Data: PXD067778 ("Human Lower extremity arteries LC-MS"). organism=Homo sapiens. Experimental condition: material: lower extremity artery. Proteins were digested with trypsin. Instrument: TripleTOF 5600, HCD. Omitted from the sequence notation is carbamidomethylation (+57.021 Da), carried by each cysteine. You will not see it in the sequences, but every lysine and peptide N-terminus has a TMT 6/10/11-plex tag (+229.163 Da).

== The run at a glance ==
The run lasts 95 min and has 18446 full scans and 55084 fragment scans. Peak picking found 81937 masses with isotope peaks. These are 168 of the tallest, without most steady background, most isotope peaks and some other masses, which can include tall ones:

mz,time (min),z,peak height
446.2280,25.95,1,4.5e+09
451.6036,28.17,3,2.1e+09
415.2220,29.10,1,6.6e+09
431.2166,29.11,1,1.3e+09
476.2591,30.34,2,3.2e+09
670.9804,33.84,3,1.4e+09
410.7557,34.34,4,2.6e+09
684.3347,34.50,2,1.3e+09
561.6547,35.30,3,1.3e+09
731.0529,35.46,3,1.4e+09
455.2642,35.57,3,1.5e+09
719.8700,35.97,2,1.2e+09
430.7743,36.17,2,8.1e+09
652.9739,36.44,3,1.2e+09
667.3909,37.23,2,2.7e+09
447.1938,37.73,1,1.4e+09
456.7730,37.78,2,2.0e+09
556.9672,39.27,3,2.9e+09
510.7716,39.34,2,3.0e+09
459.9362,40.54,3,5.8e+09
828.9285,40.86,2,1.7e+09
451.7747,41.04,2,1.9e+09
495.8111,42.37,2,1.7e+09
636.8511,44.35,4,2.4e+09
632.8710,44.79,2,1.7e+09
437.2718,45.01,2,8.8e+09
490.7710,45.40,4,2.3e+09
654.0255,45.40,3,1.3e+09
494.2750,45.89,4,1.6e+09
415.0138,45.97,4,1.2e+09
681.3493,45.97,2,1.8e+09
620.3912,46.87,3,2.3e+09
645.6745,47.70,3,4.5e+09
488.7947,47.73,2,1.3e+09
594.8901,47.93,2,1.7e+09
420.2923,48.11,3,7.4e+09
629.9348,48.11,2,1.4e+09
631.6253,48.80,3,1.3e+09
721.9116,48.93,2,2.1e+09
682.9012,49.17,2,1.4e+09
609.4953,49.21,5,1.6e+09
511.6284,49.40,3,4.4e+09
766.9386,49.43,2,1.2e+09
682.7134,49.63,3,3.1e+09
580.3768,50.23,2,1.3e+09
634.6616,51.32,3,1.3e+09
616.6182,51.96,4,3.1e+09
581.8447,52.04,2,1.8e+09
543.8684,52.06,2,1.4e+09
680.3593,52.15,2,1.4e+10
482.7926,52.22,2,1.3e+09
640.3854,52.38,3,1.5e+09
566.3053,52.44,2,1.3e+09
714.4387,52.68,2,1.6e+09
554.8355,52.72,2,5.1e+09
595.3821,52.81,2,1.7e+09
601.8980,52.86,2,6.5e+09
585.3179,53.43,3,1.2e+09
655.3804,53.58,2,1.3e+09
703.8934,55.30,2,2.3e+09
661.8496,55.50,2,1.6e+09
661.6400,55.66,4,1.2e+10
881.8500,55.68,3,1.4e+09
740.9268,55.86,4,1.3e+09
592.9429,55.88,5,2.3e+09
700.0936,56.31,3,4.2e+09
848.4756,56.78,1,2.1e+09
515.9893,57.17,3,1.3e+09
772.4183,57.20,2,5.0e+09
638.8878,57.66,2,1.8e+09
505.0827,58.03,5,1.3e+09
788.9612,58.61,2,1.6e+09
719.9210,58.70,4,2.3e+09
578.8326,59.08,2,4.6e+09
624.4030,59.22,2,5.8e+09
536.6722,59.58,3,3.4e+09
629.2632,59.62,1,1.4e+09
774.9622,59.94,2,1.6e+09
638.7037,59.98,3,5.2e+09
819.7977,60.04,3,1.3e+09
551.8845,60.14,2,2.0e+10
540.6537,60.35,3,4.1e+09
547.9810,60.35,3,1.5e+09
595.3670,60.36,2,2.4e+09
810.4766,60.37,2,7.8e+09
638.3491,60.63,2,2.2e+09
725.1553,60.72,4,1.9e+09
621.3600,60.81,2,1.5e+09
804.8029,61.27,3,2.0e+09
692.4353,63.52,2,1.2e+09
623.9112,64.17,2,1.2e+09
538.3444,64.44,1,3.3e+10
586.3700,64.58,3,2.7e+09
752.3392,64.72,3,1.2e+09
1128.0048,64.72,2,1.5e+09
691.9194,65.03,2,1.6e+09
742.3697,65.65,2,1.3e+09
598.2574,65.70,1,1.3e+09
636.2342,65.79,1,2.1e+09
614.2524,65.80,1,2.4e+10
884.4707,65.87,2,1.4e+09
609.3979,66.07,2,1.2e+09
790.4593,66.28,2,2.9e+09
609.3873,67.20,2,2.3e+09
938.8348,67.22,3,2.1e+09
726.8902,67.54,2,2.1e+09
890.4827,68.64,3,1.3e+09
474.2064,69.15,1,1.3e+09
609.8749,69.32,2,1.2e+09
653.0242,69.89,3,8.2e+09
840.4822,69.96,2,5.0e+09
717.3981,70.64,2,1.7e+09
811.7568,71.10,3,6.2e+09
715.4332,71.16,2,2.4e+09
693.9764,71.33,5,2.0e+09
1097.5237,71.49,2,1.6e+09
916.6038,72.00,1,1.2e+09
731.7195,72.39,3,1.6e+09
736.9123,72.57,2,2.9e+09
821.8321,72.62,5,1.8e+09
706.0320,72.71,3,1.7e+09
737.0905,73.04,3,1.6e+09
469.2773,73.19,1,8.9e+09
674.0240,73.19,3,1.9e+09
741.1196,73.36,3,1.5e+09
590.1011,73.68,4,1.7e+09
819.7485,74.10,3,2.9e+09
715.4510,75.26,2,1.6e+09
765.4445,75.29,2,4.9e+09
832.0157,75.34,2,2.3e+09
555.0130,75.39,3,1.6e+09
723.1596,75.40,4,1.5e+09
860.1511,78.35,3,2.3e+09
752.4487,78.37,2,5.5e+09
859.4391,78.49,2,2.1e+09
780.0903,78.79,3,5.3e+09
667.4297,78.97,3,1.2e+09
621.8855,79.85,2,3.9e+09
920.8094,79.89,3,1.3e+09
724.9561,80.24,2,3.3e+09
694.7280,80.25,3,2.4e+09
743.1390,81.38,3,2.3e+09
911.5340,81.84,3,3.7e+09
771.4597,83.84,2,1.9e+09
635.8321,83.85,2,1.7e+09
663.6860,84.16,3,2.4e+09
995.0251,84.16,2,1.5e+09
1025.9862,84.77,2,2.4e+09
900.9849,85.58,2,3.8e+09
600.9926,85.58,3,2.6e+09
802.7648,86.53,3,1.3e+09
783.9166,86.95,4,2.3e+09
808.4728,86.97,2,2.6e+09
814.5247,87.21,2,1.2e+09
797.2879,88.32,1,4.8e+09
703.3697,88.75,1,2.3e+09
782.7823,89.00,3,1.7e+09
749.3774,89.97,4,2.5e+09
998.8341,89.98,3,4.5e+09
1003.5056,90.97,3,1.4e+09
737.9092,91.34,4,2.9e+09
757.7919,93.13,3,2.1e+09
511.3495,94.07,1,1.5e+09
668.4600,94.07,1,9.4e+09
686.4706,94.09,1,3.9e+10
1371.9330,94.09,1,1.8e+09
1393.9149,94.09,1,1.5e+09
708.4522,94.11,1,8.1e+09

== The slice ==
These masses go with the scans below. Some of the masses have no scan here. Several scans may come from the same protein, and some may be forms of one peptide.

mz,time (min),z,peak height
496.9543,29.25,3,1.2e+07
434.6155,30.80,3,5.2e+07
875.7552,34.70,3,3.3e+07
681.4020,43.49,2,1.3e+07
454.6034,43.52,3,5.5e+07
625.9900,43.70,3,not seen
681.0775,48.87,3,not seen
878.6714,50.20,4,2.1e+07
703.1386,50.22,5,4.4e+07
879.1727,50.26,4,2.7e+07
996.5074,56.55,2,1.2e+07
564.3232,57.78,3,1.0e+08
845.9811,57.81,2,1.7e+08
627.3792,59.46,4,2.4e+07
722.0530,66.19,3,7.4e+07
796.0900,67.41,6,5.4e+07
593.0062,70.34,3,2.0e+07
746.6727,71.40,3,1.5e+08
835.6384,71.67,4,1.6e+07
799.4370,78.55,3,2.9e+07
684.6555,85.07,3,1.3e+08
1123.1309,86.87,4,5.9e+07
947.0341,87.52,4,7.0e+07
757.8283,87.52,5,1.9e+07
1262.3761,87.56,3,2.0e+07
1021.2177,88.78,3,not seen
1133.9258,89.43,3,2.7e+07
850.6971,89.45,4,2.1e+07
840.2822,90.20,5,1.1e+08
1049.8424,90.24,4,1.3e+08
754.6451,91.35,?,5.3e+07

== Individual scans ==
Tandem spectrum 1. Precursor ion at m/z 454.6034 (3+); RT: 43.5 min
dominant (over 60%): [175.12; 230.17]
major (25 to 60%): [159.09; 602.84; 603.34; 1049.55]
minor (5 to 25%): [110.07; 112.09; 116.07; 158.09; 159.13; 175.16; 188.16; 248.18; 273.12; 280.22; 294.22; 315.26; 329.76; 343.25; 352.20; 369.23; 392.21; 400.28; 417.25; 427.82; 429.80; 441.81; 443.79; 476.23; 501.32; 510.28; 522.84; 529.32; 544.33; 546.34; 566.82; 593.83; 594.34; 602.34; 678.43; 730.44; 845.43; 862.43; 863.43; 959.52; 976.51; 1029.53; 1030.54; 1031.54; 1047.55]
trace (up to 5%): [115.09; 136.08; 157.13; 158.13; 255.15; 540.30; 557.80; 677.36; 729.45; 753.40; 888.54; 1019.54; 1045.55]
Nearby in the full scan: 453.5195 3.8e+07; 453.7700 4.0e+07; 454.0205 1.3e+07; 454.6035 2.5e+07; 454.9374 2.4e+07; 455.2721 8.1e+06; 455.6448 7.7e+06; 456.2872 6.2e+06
Call: IGEKWDR
Confidence: 0.98
Could also be: nothing close
Protein: Fibronectin (FN1, P02751)
Peak labels: 175.12 [y1], 230.17 [cleaved tag], 159.09 [imm. W], 594.34 [b6(2+)], 443.79 [b4(2+)], 529.32 [b3], 158.09 [y1-NH3], 343.25 [b1], 510.28 [y6(2+)], 315.26 [a1], 400.28 [b2], 544.33 [int(GEK)], 112.09 [imm. R-NH3], 501.32 [a3], 273.12 [y2-NH3], 476.23 [y3], 417.25 [y4(2+)], 1019.54 [y6]

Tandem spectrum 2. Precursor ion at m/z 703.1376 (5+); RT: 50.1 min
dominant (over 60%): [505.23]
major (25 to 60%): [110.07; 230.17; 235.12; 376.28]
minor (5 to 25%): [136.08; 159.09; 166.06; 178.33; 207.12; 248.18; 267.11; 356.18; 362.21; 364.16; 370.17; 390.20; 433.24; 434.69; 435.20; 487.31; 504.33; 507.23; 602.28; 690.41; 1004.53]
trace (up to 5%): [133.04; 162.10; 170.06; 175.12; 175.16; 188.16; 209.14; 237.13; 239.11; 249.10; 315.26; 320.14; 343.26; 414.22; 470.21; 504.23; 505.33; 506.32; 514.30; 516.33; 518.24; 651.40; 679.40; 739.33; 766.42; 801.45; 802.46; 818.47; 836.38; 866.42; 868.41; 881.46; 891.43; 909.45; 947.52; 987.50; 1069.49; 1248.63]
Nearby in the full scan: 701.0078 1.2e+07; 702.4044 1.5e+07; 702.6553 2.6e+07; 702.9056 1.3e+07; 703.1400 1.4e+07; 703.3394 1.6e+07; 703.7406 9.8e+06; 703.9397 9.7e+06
Call: CDPHEATCYDDGKTYHVGEQWQK
Confidence: 0.99
Could also be: nothing close
Protein: Fibronectin (FN1, P02751)
Peak labels: 505.23 [b2], 110.07 [imm. H], 230.17 [cleaved tag], 235.12 [int(PH)], 376.28 [y1], 504.33 [y2], 390.20 [b1], 207.12 [int(PH-CO)], 136.08 [imm. Y], 690.41 [y3], 487.31 [y2-NH3], 1004.53 [y6], 602.28 [b3], 370.17 [b4(2+)], 159.09 [imm. W], 364.16 [int(PHE)], 267.11 [int(HE)], 362.21 [a1], 435.20 [int(PHEA)], 434.69 [b5(2+)], 801.45 [y4-NH3], 239.11 [int(HE-CO)], 133.04 [imm. C(cam)], 237.13 [int(HV)], 818.47 [y4], 209.14 [int(HV-CO)], 470.21 [b6(2+)], 987.50 [y6-NH3], 679.40 [int(GKTY)], 947.52 [y5], 516.33 [int(GKT)], 249.10 [int(HE-H2O)], 739.33 [b4]

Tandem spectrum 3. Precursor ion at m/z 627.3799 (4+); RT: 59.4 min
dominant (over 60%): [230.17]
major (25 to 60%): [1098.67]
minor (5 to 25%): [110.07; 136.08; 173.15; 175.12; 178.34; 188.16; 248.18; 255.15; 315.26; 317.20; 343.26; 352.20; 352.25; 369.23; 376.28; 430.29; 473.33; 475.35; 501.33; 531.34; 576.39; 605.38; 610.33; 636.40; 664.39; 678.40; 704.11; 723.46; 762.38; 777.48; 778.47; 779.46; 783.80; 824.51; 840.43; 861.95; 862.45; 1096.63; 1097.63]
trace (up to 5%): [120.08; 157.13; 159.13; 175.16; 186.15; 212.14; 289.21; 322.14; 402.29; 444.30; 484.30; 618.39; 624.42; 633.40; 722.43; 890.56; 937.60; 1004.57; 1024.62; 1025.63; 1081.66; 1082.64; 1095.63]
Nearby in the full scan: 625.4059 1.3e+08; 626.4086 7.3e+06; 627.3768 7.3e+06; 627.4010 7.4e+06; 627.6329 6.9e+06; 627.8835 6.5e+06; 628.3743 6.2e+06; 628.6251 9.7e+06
Call: ITGYIIKYEKPGSPPR
Confidence: 0.99
Could also be: nothing close
Protein: Fibronectin (FN1, P02751)
Peak labels: 230.17 [cleaved tag], 610.33 [y6], 175.12 [y1], 664.39 [b4], 136.08 [imm. Y], 1097.63 [y8+i], 343.26 [b1], 777.48 [b5], 1096.63 [y8], 315.26 [a1], 501.33 [b3], 352.20 [y3-NH3], 369.23 [y3], 636.40 [a4], 473.33 [a3], 255.15 [y2-NH3], 484.30 [y7(2+)], 444.30 [b2], 322.14 [int(TGY)], 890.56 [b6], 1082.64 [y15(2+)], 624.42 [b7(2+)]

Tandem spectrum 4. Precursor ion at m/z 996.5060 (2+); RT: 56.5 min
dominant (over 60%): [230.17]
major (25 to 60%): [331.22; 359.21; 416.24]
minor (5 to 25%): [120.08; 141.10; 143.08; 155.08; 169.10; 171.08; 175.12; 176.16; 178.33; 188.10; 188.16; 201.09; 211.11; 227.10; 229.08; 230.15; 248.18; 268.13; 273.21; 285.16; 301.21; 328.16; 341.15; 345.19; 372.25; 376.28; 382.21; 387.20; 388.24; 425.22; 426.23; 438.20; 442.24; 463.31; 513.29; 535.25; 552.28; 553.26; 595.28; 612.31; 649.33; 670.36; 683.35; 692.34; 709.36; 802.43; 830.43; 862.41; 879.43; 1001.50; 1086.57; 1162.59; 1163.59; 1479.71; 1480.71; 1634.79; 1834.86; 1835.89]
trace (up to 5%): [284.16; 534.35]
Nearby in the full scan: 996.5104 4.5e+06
Call: EGPP[Oxidation]GFP[Oxidation]GLP[Oxidation]GPP[Oxidation]GPP[Oxidation]GR
Confidence: 0.70
Could also be: nothing close
Protein: Collagen alpha-1(XVIII) chain (COL18A1, P39060), if the peptide is right
Peak labels: 230.17 [cleaved tag], 359.21 [b1], 331.22 [a1], 416.24 [b2], 879.43 [y9], 802.43 [a6], 425.22 [y4-NH3], 268.13 [int(GPP[Oxidation])], 692.34 [y7-NH3], 683.35 [b5], 1163.59 [y12+i], 830.43 [b6], 442.24 [y4], 1162.59 [y12], 862.41 [y9-NH3], 438.20 [int(P[Oxidation]GPP[Oxidation]G)], 175.12 [y1], 328.16 [y3-NH3], 120.08 [imm. F], 513.29 [b3], 709.36 [y7], 595.28 [y6-NH3], 535.25 [int(P[Oxidation]GPP[Oxidation]GP)], 388.24 [a2], 612.31 [y6], 1479.71 [y15], 345.19 [y3], 284.16 [int(P[Oxidation]GL)]

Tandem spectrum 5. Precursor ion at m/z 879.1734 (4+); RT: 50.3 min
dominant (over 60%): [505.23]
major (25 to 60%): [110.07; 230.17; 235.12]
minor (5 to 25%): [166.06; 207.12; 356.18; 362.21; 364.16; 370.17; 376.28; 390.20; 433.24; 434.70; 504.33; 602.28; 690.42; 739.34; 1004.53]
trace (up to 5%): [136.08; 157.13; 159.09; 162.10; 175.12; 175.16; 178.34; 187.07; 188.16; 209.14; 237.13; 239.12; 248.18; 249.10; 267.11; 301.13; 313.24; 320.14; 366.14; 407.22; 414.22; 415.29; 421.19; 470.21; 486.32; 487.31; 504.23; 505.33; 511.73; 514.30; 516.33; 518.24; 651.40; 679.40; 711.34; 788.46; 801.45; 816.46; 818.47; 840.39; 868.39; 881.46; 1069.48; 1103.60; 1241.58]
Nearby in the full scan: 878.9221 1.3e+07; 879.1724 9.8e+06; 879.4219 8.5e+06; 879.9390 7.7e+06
Call: CDPHEATCYDDGKTYHVGEQWQK via the M+2 peak
Confidence: 0.99
Could also be: nothing close
Protein: Fibronectin (FN1, P02751)
Peak labels: 505.23 [b2], 230.17 [cleaved tag], 110.07 [imm. H], 235.12 [int(PH)], 376.28 [y1], 602.28 [b3], 390.20 [b1], 504.33 [y2], 207.12 [int(PH-CO)], 370.17 [b4(2+)], 1004.53 [y6], 362.21 [a1], 690.42 [y3], 434.70 [b5(2+)], 364.16 [int(PHE)], 739.34 [b4], 487.31 [y2-NH3], 868.39 [b5], 711.34 [a4], 267.11 [int(HE)], 209.14 [int(HV-CO)], 818.47 [y4], 801.45 [y4-NH3], 136.08 [imm. Y], 415.29 [int(GK)], 159.09 [imm. W], 1103.60 [y7], 486.32 [y2-H2O], 679.40 [int(GKTY)], 511.73 [b7-H2O(2+)], 516.33 [int(GKT)], 249.10 [int(HE-H2O)], 301.13 [int(YH)], 237.13 [int(HV)], 840.39 [a5], 470.21 [b6(2+)], 187.07 [int(GE)]

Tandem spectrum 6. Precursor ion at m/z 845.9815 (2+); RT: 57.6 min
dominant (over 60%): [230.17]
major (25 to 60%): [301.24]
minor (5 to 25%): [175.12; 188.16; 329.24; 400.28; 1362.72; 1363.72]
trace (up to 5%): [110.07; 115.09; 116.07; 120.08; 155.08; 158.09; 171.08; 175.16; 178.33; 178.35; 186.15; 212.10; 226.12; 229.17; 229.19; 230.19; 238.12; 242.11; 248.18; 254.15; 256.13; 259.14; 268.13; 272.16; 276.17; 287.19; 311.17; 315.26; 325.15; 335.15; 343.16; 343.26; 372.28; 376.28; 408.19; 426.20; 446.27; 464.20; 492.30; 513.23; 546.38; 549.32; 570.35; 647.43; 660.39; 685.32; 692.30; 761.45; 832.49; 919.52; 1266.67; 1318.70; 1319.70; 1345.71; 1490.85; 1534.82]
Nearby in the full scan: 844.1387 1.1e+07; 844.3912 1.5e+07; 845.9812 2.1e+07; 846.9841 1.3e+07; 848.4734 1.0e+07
Call: VPGTSTSATLTGLTR
Confidence: 0.98
Could also be: nothing close
Protein: Fibronectin (FN1, P02751)
Peak labels: 230.17 [cleaved tag], 301.24 [a1], 329.24 [b1], 1363.72 [y14+i], 175.12 [y1], 1362.72 [y14], 256.13 [int(PGT)], 158.09 [y1-NH3], 259.14 [y2-NH3], 343.16 [int(PGTS)], 446.27 [y4], 919.52 [y9], 276.17 [y2], 660.39 [y6], 238.12 [int(PGT-H2O)], 761.45 [y7], 254.15 [int(LTG-H2O)], 272.16 [int(LTG)], 832.49 [y8]

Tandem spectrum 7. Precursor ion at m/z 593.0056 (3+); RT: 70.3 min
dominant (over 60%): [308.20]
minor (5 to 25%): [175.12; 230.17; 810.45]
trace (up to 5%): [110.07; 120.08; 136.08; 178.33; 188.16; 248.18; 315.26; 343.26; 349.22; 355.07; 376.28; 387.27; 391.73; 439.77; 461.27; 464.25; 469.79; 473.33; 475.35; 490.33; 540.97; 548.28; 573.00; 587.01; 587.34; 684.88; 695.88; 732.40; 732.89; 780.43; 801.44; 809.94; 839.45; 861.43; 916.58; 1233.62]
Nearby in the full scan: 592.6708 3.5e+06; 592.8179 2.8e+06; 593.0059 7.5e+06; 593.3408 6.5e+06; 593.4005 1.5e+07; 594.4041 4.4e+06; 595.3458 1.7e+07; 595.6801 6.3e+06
Call: IFSFDGKDVLR with a sodium ion in place of a proton (+21.982 Da) (unlocalised)
Confidence: 0.40
Could also be: nothing close
Protein: Collagen alpha-1(XVIII) chain (COL18A1, P39060), if the peptide is right
Peak labels: 230.17 [cleaved tag], 175.12 [y1], 387.27 [y3], 695.88 [b8(2+)], 587.34 [prec-NH3(3+)], 343.26 [b1], 916.58 [y6], 861.43 [b5], 315.26 [a1], 120.08 [imm. F], 490.33 [b2], 587.01 [prec-H2O(3+)]

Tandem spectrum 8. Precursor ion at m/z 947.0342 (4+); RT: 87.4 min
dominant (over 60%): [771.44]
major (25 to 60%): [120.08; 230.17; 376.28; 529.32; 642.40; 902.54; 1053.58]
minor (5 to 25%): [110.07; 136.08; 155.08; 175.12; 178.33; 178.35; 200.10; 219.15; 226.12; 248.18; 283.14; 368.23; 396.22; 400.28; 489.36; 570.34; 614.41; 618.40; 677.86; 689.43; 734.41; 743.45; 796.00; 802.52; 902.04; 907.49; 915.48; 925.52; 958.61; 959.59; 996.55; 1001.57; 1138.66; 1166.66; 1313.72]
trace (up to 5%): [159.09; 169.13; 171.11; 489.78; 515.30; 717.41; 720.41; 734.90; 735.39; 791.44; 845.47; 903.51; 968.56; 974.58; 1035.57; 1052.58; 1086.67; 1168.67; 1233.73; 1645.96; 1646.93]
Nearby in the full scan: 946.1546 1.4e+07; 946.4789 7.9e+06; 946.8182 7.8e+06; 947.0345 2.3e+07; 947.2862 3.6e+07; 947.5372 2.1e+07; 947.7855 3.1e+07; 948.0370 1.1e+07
Call: GLELEPGAGLFVAQAGGADPDKFQGVIAELK
Confidence: 0.99
Could also be: nothing close
Protein: Collagen alpha-1(XVIII) chain (COL18A1, P39060)
Peak labels: 771.44 [b5], 230.17 [cleaved tag], 1053.58 [b9], 120.08 [imm. F], 376.28 [y1], 642.40 [b4], 902.54 [y12(2+)+i], 529.32 [b3], 902.04 [y12(2+)], 689.43 [y4], 283.14 [int(PGAG)], 1166.66 [b10], 489.36 [y2], 743.45 [a5], 996.55 [b8], 618.40 [y3], 802.52 [y5], 155.08 [int(PG)], 925.52 [b7], 796.00 [y10(2+)], 226.12 [int(PGA)], 1313.72 [b11], 396.22 [int(PGAGL)], 958.61 [y7], 400.28 [b2], 614.41 [a4], 200.10 [int(AQ)], 1138.66 [a10], 570.34 [int(PDK)], 845.47 [int(PDKFQ)], 968.56 [a8], 1035.57 [b9-H2O], 717.41 [int(PDKF)], 171.11 [int(GL)], 1086.67 [y8], 1233.73 [y9]

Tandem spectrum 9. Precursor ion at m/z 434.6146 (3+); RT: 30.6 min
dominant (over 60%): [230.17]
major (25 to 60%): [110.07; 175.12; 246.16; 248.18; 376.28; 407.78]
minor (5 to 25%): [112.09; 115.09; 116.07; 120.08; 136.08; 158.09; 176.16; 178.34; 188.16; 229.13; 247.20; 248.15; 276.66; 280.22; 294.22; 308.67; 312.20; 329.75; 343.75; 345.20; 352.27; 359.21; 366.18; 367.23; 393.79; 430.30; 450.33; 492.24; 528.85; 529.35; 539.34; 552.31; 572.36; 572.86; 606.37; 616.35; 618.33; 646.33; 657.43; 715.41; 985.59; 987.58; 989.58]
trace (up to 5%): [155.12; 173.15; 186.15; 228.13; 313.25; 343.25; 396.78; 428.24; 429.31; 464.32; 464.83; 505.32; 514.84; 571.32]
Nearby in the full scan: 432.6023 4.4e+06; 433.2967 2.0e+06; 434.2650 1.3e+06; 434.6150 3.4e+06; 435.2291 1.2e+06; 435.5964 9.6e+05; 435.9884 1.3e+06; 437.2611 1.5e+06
Call: KVQLEAR
Confidence: 0.99
Could also be: nothing close
Protein: Collagen alpha-1(XVIII) chain (COL18A1, P39060)
Peak labels: 230.17 [cleaved tag], 246.16 [y2], 175.12 [y1], 407.78 [b3(2+)], 158.09 [y1-NH3], 343.75 [b2(2+)], 294.22 [b1(2+)], 112.09 [imm. R-NH3], 529.35 [b5(2+)+i], 229.13 [y2-NH3], 528.85 [b5(2+)], 715.41 [y6], 616.35 [y5], 464.83 [b4(2+)+i], 464.32 [b4(2+)]

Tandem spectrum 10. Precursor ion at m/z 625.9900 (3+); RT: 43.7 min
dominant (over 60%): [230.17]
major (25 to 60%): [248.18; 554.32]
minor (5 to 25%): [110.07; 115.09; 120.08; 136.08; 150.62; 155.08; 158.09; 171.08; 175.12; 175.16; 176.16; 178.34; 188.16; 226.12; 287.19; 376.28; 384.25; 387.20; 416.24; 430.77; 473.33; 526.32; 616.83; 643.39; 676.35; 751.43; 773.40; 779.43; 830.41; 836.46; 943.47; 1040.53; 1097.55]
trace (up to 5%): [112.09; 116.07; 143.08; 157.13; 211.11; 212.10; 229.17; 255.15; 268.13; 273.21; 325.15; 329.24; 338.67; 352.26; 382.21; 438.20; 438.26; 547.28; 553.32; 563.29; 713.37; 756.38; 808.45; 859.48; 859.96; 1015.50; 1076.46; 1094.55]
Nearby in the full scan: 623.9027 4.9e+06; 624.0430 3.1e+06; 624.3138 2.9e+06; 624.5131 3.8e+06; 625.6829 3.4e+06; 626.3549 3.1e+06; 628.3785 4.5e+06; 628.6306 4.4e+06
Call: GPP[Oxidation]GPQGPP[Oxidation]GPP[Oxidation]GPSFR
Confidence: 0.70
Could also be: nothing close
Protein: Collagen alpha-1(XVIII) chain (COL18A1, P39060), if the peptide is right
Peak labels: 230.17 [cleaved tag], 554.32 [b4], 943.47 [y9], 175.12 [y1], 287.19 [b1], 676.35 [y6], 773.40 [y7], 836.46 [b7], 830.41 [y8], 384.25 [b2], 779.43 [b6], 158.09 [y1-NH3], 751.43 [a6], 1040.53 [y10], 526.32 [a4], 1097.55 [y11], 120.08 [imm. F], 387.20 [y7(2+)], 268.13 [int(PP[Oxidation]G)], 756.38 [y7-NH3], 112.09 [imm. R-NH3], 563.29 [y5], 338.67 [y6(2+)], 325.15 [int(GPP[Oxidation]G)], 438.20 [int(P[Oxidation]GPP[Oxidation]G)], 808.45 [a7]

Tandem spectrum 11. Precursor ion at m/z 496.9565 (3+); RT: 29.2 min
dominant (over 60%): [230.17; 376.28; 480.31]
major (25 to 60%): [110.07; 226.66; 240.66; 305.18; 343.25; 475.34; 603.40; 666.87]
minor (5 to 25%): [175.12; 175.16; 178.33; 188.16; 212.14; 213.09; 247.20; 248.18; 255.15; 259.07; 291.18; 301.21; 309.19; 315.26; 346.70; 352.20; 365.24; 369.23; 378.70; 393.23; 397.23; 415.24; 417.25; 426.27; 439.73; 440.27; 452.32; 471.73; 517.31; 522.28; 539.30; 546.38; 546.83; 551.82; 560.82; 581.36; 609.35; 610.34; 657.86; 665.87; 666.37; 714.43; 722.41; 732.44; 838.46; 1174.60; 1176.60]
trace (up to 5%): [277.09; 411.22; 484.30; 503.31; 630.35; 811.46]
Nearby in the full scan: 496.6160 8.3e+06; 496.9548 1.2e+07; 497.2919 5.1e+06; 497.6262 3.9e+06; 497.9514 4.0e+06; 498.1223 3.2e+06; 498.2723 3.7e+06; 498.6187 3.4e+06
Against scan 3, this peptide measures about 1017.64 Da lighter. Shared peaks include that scan's y1, y3, y6 and y7(2+).
Call: YEKPGSPPR
Confidence: 0.99
Could also be: nothing close
Protein: Fibronectin (FN1, P02751)
Peak labels: 230.17 [cleaved tag], 610.34 [y6], 609.35 [b7(2+)], 352.20 [y3-NH3], 440.27 [b3(2+)], 175.12 [y1], 560.82 [b6(2+)], 517.31 [b5(2+)], 522.28 [b2], 255.15 [y2-NH3], 369.23 [y3], 393.23 [b1], 365.24 [a1], 551.82 [b6-H2O(2+)], 484.30 [y7(2+)]

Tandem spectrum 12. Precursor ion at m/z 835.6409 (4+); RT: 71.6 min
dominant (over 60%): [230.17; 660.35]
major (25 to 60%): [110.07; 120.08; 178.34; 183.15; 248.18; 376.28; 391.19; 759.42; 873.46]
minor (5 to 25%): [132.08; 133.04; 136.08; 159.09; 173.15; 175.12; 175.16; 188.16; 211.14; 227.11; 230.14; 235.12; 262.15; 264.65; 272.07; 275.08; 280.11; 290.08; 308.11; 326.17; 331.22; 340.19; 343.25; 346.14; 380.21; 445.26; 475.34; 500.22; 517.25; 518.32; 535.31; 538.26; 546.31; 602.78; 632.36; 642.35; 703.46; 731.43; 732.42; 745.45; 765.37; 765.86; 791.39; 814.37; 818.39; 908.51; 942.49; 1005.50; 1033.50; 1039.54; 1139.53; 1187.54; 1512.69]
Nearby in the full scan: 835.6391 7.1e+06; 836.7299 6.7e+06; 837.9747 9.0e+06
Call: TNTNVNCPIECFMPLDVQADREDSRE
Confidence: 0.90
Could also be: nothing close
Protein: Fibronectin (FN1, P02751)
Peak labels: 230.17 [cleaved tag], 660.35 [b4], 391.19 [y3], 120.08 [imm. F], 759.42 [b5], 873.46 [b6], 326.17 [int(PLD)], 133.04 [imm. C(cam)], 445.26 [b2], 602.78 [y10(2+)], 546.31 [b3], 340.19 [int(PIE)], 632.36 [a4], 731.43 [a5], 1005.50 [a7], 1033.50 [b7], 1512.69 [y13-NH3], 765.37 [y13(2+)], 331.22 [b1], 500.22 [int(CPIE)], 518.32 [a3], 1187.54 [y10-NH3]

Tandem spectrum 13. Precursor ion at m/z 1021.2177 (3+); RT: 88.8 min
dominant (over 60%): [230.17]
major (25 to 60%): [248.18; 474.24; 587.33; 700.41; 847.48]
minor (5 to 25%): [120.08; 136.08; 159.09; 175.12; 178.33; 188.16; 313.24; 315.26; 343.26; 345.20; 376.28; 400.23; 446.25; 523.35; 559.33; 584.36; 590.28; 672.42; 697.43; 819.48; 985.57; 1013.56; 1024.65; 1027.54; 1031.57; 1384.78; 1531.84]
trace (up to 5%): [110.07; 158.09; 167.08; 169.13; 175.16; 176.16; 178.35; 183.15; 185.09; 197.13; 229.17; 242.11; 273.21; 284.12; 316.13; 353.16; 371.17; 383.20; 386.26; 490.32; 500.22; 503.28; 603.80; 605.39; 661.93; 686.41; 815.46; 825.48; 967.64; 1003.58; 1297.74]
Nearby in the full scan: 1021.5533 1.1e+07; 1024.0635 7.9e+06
Call: DELLFPSWEALFSGSEGPLKPGAR
Confidence: 0.99
Could also be: nothing close
Protein: Collagen alpha-1(XVIII) chain (COL18A1, P39060)
Peak labels: 230.17 [cleaved tag], 700.41 [b4], 587.33 [b3], 847.48 [b5], 474.24 [b2], 159.09 [imm. W], 120.08 [imm. F], 400.23 [y4], 175.12 [y1], 1024.65 [y8], 345.20 [b1], 672.42 [a4], 1384.78 [y12], 1031.57 [b7], 446.25 [a2], 819.48 [a5], 559.33 [a3], 1531.84 [y13], 1013.56 [b7-H2O], 185.09 [int(PS)], 500.22 [int(PSWE)], 1297.74 [y11], 383.20 [y4-NH3], 353.16 [int(PSW-H2O)], 316.13 [int(WE)], 284.12 [int(EGP)], 371.17 [int(PSW)], 158.09 [y1-NH3], 167.08 [int(PS-H2O)], 967.64 [y7]

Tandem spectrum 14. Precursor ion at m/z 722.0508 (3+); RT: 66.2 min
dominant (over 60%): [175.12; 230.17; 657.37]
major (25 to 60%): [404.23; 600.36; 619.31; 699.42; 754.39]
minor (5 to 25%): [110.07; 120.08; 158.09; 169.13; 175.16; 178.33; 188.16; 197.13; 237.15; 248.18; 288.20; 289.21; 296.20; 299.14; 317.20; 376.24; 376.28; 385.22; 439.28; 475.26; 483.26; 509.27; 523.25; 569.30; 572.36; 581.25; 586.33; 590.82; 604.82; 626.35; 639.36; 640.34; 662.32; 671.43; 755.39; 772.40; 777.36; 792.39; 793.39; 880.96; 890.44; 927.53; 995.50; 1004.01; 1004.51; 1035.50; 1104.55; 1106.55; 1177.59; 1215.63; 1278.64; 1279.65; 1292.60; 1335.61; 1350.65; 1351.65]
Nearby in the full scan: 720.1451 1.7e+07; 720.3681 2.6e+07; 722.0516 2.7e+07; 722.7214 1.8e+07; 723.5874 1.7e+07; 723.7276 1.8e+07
Call: SSPVVIDASTAIDAPSNLR and a sodium ion in place of a proton (+21.982 Da), position not fixed by the fragments
Confidence: 0.90
Could also be: nothing close
Protein: Fibronectin (FN1, P02751)
Peak labels: 657.37 [y6], 230.17 [cleaved tag], 175.12 [y1], 600.36 [b4], 404.23 [b2], 699.42 [b5], 317.20 [b1], 572.36 [a4], 586.33 [y5], 640.34 [y6-NH3], 289.21 [a1], 158.09 [y1-NH3], 376.24 [a2], 169.13 [int(PV-CO)], 197.13 [int(PV)], 288.20 [y2], 772.40 [y7], 569.30 [y5-NH3], 880.96 [y17(2+)], 671.43 [a5], 1215.63 [y12], 385.22 [y3-NH3], 639.36 [y6-H2O], 296.20 [int(PVV)], 299.14 [int(PSN)], 1335.61 [y13-NH3]

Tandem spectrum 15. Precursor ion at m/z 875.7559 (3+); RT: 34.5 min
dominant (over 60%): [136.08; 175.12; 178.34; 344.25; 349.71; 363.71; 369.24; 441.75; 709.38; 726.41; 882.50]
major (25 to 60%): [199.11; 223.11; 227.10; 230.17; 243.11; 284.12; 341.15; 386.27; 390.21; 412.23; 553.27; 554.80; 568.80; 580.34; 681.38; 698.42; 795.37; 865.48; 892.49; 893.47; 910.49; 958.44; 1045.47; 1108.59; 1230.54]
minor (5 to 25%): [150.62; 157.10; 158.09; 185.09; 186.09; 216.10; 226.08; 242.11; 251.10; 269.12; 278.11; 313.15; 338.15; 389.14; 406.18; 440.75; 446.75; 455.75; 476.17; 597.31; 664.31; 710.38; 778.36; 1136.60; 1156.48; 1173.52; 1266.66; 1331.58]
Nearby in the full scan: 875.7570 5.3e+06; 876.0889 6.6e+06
Call: RPGGEPSPEGTTGQSYNQYSQR
Confidence: 0.99
Could also be: nothing close
Protein: Fibronectin (FN1, P02751)
Peak labels: 709.38 [b5-NH3], 882.50 [a7], 175.12 [y1], 363.71 [b5(2+)], 136.08 [imm. Y], 726.41 [b5], 1045.47 [y8], 386.27 [b1], 230.17 [cleaved tag], 698.42 [a5], 227.10 [int(EP)], 580.34 [b4-NH3], 568.80 [b9(2+)], 341.15 [int(PGGE)], 958.44 [y7], 199.11 [int(EP-CO)], 284.12 [int(GEP)], 1108.59 [a9], 893.47 [b7-NH3], 412.23 [b6(2+)], 553.27 [y4], 390.21 [y3], 243.11 [int(NQ)], 795.37 [y6], 223.11 [int(SY-CO)], 910.49 [b7], 1230.54 [y10], 892.49 [b7-H2O], 455.75 [b7(2+)], 597.31 [b10(2+)], 1173.52 [y9], 158.09 [y1-NH3], 157.10 [int(PS-CO)], 185.09 [int(PS)], 278.11 [int(YN)], 1136.60 [b9], 778.36 [y6-NH3], 216.10 [int(QS)], 664.31 [y5-NH3], 446.75 [b7-H2O(2+)], 251.10 [int(SY)], 186.09 [int(GQ)]

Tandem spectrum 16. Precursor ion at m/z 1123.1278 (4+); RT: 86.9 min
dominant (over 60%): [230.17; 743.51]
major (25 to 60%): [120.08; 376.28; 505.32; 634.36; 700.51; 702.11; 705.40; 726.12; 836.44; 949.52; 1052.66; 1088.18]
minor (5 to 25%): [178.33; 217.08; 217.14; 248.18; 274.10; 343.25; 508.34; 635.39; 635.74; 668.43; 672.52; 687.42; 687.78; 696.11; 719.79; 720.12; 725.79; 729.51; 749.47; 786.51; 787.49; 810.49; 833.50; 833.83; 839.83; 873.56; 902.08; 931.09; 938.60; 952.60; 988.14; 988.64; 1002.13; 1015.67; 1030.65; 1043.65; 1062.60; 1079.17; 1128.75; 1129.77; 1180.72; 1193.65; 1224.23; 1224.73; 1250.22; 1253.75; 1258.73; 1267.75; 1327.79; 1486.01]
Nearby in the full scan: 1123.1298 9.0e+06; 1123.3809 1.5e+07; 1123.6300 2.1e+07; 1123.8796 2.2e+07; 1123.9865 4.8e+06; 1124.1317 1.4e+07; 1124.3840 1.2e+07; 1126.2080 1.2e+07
Call: LKPAFIKPYGTVTAANSSFLTDGASAMLIMAEEK
Confidence: 0.99
Could also be: nothing close
Protein: Trifunctional enzyme subunit beta, mitochondrial (HADHB, P55084)
Peak labels: 230.17 [cleaved tag], 743.51 [b7(2+)], 705.40 [y4], 836.44 [y5], 376.28 [y1], 120.08 [imm. F], 505.32 [y2], 700.51 [b2], 949.52 [y6], 634.36 [y3], 726.12 [b14(3+)+i], 702.11 [b13(3+)], 1052.66 [b13(2+)], 1088.18 [b14(2+)], 1002.13 [b12(2+)], 749.47 [b15(3+)], 952.60 [b11(2+)], 725.79 [b14(3+)], 787.49 [b16(3+)], 1180.72 [b16(2+)], 1258.73 [b18-H2O(2+)], 1062.60 [y7], 668.43 [b12(3+)], 1128.75 [b6], 1224.73 [b17(2+)+i], 343.25 [b1], 672.52 [a2], 1015.67 [b5], 1193.65 [y8], 902.08 [b10(2+)], 873.56 [b9(2+)], 786.51 [int(PAFIK)], 1486.01 [b7], 1267.75 [b18(2+)], 508.34 [b5(2+)], 274.10 [int(TDG)], 1224.23 [b17(2+)], 1079.17 [b14-H2O(2+)], 217.08 [int(TD)], 1043.65 [b13-H2O(2+)]

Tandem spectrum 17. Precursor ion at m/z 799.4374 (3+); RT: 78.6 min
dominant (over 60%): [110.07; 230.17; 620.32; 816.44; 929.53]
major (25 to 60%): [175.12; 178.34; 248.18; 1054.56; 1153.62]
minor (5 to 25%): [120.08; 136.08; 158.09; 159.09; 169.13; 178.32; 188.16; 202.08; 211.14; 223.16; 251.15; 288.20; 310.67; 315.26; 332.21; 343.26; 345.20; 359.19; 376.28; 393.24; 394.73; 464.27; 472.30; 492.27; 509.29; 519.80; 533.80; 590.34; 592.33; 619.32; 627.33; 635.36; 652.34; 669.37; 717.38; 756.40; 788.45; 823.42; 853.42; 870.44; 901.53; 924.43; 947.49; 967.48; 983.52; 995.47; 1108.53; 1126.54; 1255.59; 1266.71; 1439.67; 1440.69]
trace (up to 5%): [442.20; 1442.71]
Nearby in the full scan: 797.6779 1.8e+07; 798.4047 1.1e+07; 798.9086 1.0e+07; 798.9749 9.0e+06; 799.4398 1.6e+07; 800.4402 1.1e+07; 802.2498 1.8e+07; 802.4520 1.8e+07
Call: DFQPVLHLVALNSPLSGGM[Oxidation]R
Confidence: 0.90
Could also be: nothing close
Protein: Collagen alpha-1(XVIII) chain (COL18A1, P39060)
Peak labels: 620.32 [b3], 110.07 [imm. H], 230.17 [cleaved tag], 816.44 [b5], 929.53 [b6], 175.12 [y1], 1054.56 [y11-CH4SO], 533.80 [b7(2+)], 120.08 [imm. F], 492.27 [b2], 669.37 [y7-CH4SO], 870.44 [y9-CH4SO], 788.45 [a5], 717.38 [b4], 251.15 [int(LH)], 1266.71 [y13-CH4SO], 223.16 [int(LH-CO)], 983.52 [y10-CH4SO], 345.20 [b1], 756.40 [y8-CH4SO], 901.53 [a6], 592.33 [a3], 590.34 [b8(2+)], 158.09 [y1-NH3], 464.27 [a2], 211.14 [int(PL)], 202.08 [int(NS)]

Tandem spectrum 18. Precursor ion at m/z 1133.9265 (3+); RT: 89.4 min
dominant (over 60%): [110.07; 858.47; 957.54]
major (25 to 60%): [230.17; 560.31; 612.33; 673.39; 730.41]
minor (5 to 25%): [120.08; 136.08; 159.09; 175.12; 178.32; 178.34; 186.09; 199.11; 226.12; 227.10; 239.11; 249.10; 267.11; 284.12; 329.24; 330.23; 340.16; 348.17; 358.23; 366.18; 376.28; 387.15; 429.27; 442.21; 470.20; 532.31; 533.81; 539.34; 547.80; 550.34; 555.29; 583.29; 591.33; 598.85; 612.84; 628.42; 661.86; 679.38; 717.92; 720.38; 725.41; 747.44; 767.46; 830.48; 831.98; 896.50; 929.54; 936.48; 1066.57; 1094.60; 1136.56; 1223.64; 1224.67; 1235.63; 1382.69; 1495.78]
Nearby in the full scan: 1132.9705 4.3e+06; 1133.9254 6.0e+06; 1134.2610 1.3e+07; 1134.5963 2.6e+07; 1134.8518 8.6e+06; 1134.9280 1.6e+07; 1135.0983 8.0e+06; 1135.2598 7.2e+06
Call: QAMLGQVHEVPEGWLIFVAEQEELYVR
Confidence: 0.99
Could also be: nothing close
Protein: Collagen alpha-1(XVIII) chain (COL18A1, P39060)
Peak labels: 858.47 [b6], 110.07 [imm. H], 957.54 [b7], 560.31 [b3], 230.17 [cleaved tag], 673.39 [b4], 730.41 [b5], 612.33 [b9(2+)], 429.27 [b2], 547.80 [b8(2+)], 830.48 [a6], 284.12 [int(PEG)], 358.23 [b1], 175.12 [y1], 267.11 [int(HE)], 227.10 [int(PE)], 583.29 [int(PEGWL)], 550.34 [y4], 929.54 [a7], 1382.69 [y11], 348.17 [int(VHE-H2O)], 679.38 [y5], 470.20 [int(PEGW)], 936.48 [y7], 1223.64 [b9], 1235.63 [y10], 1094.60 [b8], 366.18 [int(VHE)], 1136.56 [y9], 532.31 [a3], 120.08 [imm. F], 1495.78 [y12], 136.08 [imm. Y], 249.10 [int(HE-H2O)], 159.09 [imm. W], 661.86 [b10(2+)], 239.11 [int(HE-CO)], 387.15 [int(EQE)], 186.09 [int(GQ)], 199.11 [int(PE-CO)], 330.23 [a1]

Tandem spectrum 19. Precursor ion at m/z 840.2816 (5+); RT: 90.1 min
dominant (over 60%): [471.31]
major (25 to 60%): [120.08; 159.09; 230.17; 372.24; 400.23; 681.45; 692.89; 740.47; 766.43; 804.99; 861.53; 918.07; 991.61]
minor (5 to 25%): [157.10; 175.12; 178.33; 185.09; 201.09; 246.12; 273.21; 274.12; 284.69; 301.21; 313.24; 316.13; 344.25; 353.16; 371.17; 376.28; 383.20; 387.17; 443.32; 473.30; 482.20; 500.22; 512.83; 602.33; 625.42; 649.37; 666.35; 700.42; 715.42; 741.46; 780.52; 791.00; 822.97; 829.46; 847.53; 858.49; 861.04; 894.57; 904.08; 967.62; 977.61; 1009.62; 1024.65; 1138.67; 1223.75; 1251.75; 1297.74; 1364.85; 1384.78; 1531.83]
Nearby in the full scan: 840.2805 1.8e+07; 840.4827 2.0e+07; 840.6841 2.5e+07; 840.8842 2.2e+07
Call: AAVPIVNLKDELLFPSWEALFSGSEGPLKPGAR via the M+1 peak
Confidence: 0.99
Could also be: nothing close
Protein: Collagen alpha-1(XVIII) chain (COL18A1, P39060)
Peak labels: 471.31 [b3], 230.17 [cleaved tag], 861.53 [b12(2+)], 372.24 [b2], 804.99 [b11(2+)], 159.09 [imm. W], 120.08 [imm. F], 400.23 [y4], 918.07 [b13(2+)], 766.43 [y13(2+)], 692.89 [y12(2+)], 681.45 [b5], 991.61 [b14(2+)], 740.47 [b10(2+)], 512.83 [y8(2+)], 1024.65 [y8], 858.49 [y15(2+)], 649.37 [y11(2+)], 301.21 [b1], 1384.78 [y12], 822.97 [y14(2+)], 443.32 [a3], 500.22 [int(PSWE)], 175.12 [y1], 316.13 [int(WE)], 185.09 [int(PS)], 383.20 [y4-NH3], 353.16 [int(PSW-H2O)], 274.12 [int(SW)], 780.52 [b6], 1531.83 [y13], 715.42 [int(LKDE)], 387.17 [int(WEA)], 700.42 [int(NLKD)], 625.42 [int(GPLK)], 894.57 [b7], 1297.74 [y11], 273.21 [a1], 157.10 [int(PS-CO)], 371.17 [int(PSW)], 344.25 [a2], 602.33 [int(KDE)], 967.62 [y7], 201.09 [int(EA)], 246.12 [int(SW-CO)]

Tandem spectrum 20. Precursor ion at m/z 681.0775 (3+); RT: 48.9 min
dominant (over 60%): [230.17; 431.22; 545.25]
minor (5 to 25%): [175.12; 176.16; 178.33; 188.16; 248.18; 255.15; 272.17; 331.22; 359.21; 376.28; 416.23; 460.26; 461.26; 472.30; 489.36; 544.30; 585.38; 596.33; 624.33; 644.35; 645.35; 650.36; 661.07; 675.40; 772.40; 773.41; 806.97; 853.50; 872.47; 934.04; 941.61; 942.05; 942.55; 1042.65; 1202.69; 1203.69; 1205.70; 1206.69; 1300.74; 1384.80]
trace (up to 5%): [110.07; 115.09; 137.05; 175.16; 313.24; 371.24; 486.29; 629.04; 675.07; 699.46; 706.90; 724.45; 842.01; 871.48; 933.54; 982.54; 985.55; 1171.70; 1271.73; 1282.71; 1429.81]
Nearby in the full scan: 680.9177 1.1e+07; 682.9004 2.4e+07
Call: ELLREETGAALKPR
Confidence: 0.99
Could also be: nothing close
Protein: Collagen alpha-1(XVIII) chain (COL18A1, P39060)
Peak labels: 230.17 [cleaved tag], 359.21 [b1], 675.40 [prec-NH3(3+)], 331.22 [a1], 472.30 [b2], 585.38 [b3], 272.17 [y2], 175.12 [y1], 1042.65 [y8], 255.15 [y2-NH3], 941.61 [y7], 650.36 [b10(2+)], 1300.74 [y10], 853.50 [b5-NH3], 724.45 [b4-NH3], 371.24 [b4(2+)], 706.90 [b11(2+)], 982.54 [b6-NH3], 1171.70 [y9], 675.07 [prec-H2O(3+)], 842.01 [y13(2+)]

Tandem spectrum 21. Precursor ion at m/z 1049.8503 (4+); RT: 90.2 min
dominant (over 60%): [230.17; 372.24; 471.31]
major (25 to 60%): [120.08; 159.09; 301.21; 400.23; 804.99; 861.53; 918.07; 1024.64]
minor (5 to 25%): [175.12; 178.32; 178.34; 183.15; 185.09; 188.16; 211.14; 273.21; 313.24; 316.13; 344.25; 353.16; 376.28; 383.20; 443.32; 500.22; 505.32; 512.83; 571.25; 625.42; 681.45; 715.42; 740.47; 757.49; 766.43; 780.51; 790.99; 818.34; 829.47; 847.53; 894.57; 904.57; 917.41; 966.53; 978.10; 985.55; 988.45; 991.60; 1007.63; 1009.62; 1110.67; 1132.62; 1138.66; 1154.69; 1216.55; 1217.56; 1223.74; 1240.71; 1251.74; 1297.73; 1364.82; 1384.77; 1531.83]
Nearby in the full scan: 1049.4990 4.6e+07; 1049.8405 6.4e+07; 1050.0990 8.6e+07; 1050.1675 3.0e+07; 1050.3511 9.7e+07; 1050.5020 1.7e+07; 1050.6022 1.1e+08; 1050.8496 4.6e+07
Compared with scan 13, the neutral mass is about 1134.74 Da heavier. Shared peaks include scan 13's y1, y4, y8, y11, y12 and y13.
Call: AAVPIVNLKDELLFPSWEALFSGSEGPLKPGAR
Confidence: 0.99
Could also be: nothing close
Protein: Collagen alpha-1(XVIII) chain (COL18A1, P39060)
Peak labels: 471.31 [b3], 372.24 [b2], 230.17 [cleaved tag], 400.23 [y4], 804.99 [b11(2+)], 301.21 [b1], 159.09 [imm. W], 918.07 [b13(2+)], 861.53 [b12(2+)], 120.08 [imm. F], 1024.64 [y8], 443.32 [a3], 681.45 [b5], 1384.77 [y12], 740.47 [b10(2+)], 344.25 [a2], 273.21 [a1], 1531.83 [y13], 1297.73 [y11], 894.57 [b7], 991.60 [b14(2+)], 500.22 [int(PSWE)], 780.51 [b6], 183.15 [int(PI-CO)], 1007.63 [b8], 175.12 [y1], 625.42 [int(GPLK)], 211.14 [int(PI)], 316.13 [int(WE)], 512.83 [y8(2+)], 1240.71 [y10], 571.25 [int(PSWEA)], 383.20 [y4-NH3], 757.49 [y5], 185.09 [int(PS)], 715.42 [int(LKDE)], 766.43 [y13(2+)]

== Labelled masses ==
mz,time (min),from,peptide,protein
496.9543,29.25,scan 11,YEKPGSPPR,FN1
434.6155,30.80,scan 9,KVQLEAR,COL18A1
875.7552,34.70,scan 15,RPGGEPSPEGTTGQSYNQYSQR,FN1
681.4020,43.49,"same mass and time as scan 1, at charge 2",IGEKWDR,FN1
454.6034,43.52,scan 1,IGEKWDR,FN1
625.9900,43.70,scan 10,GPP[Oxidation]GPQGPP[Oxidation]GPP[Oxidation]GPSFR (uncertain),"COL18A1, if the peptide is right"
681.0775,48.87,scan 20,ELLREETGAALKPR,COL18A1
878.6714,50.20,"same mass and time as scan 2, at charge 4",CDPHEATCYDDGKTYHVGEQWQK,FN1
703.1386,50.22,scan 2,CDPHEATCYDDGKTYHVGEQWQK,FN1
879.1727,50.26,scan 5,CDPHEATCYDDGKTYHVGEQWQK via the M+2 peak,FN1
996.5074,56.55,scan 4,EGPP[Oxidation]GFP[Oxidation]GLP[Oxidation]GPP[Oxidation]GPP[Oxidation]GR (uncertain),"COL18A1, if the peptide is right"
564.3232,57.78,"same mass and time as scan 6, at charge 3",VPGTSTSATLTGLTR,FN1
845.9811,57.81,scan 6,VPGTSTSATLTGLTR,FN1
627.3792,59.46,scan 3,ITGYIIKYEKPGSPPR,FN1
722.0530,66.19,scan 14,SSPVVIDASTAIDAPSNLR with a sodium ion in place of a proton (+21.982 Da) (unlocalised),FN1
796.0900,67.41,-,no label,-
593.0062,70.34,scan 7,"IFSFDGKDVLR and a sodium ion in place of a proton (+21.982 Da), position not fixed by the fragments (only a guess)","COL18A1, if the peptide is right"
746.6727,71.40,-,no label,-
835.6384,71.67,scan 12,TNTNVNCPIECFMPLDVQADREDSRE,FN1
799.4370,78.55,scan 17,DFQPVLHLVALNSPLSGGM[Oxidation]R,COL18A1
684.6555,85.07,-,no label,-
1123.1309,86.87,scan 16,LKPAFIKPYGTVTAANSSFLTDGASAMLIMAEEK,HADHB
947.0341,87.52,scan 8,GLELEPGAGLFVAQAGGADPDKFQGVIAELK,COL18A1
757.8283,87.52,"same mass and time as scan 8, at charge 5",GLELEPGAGLFVAQAGGADPDKFQGVIAELK,COL18A1
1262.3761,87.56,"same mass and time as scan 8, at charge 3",GLELEPGAGLFVAQAGGADPDKFQGVIAELK,COL18A1
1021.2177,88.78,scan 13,DELLFPSWEALFSGSEGPLKPGAR,COL18A1
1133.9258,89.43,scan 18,QAMLGQVHEVPEGWLIFVAEQEELYVR,COL18A1
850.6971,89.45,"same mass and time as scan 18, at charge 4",QAMLGQVHEVPEGWLIFVAEQEELYVR,COL18A1
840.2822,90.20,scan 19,AAVPIVNLKDELLFPSWEALFSGSEGPLKPGAR via the M+1 peak,COL18A1
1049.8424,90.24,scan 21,AAVPIVNLKDELLFPSWEALFSGSEGPLKPGAR,COL18A1
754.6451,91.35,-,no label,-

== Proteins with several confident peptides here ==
- Scans 1, 2, 3, 5, 6, 11, 12, 14 and 15: 8 peptides of Fibronectin (FN1, P02751). These scans cover residues 1983-2001, 2021-2036, 2241-2255, 2351-2357, 2379-2401, 2426-2447 and 2452-2477 of its 2477 residues.
- Scans 8, 9, 13, 17, 18, 19, 20 and 21: 7 peptides of Collagen alpha-1(XVIII) chain (COL18A1, P39060). These scans cover residues 609-639, 675-688, 1452-1478, 1485-1491, 1576-1595 and 1638-1670 of its 1754 residues. Scans 4, 7 and 10 may belong here too.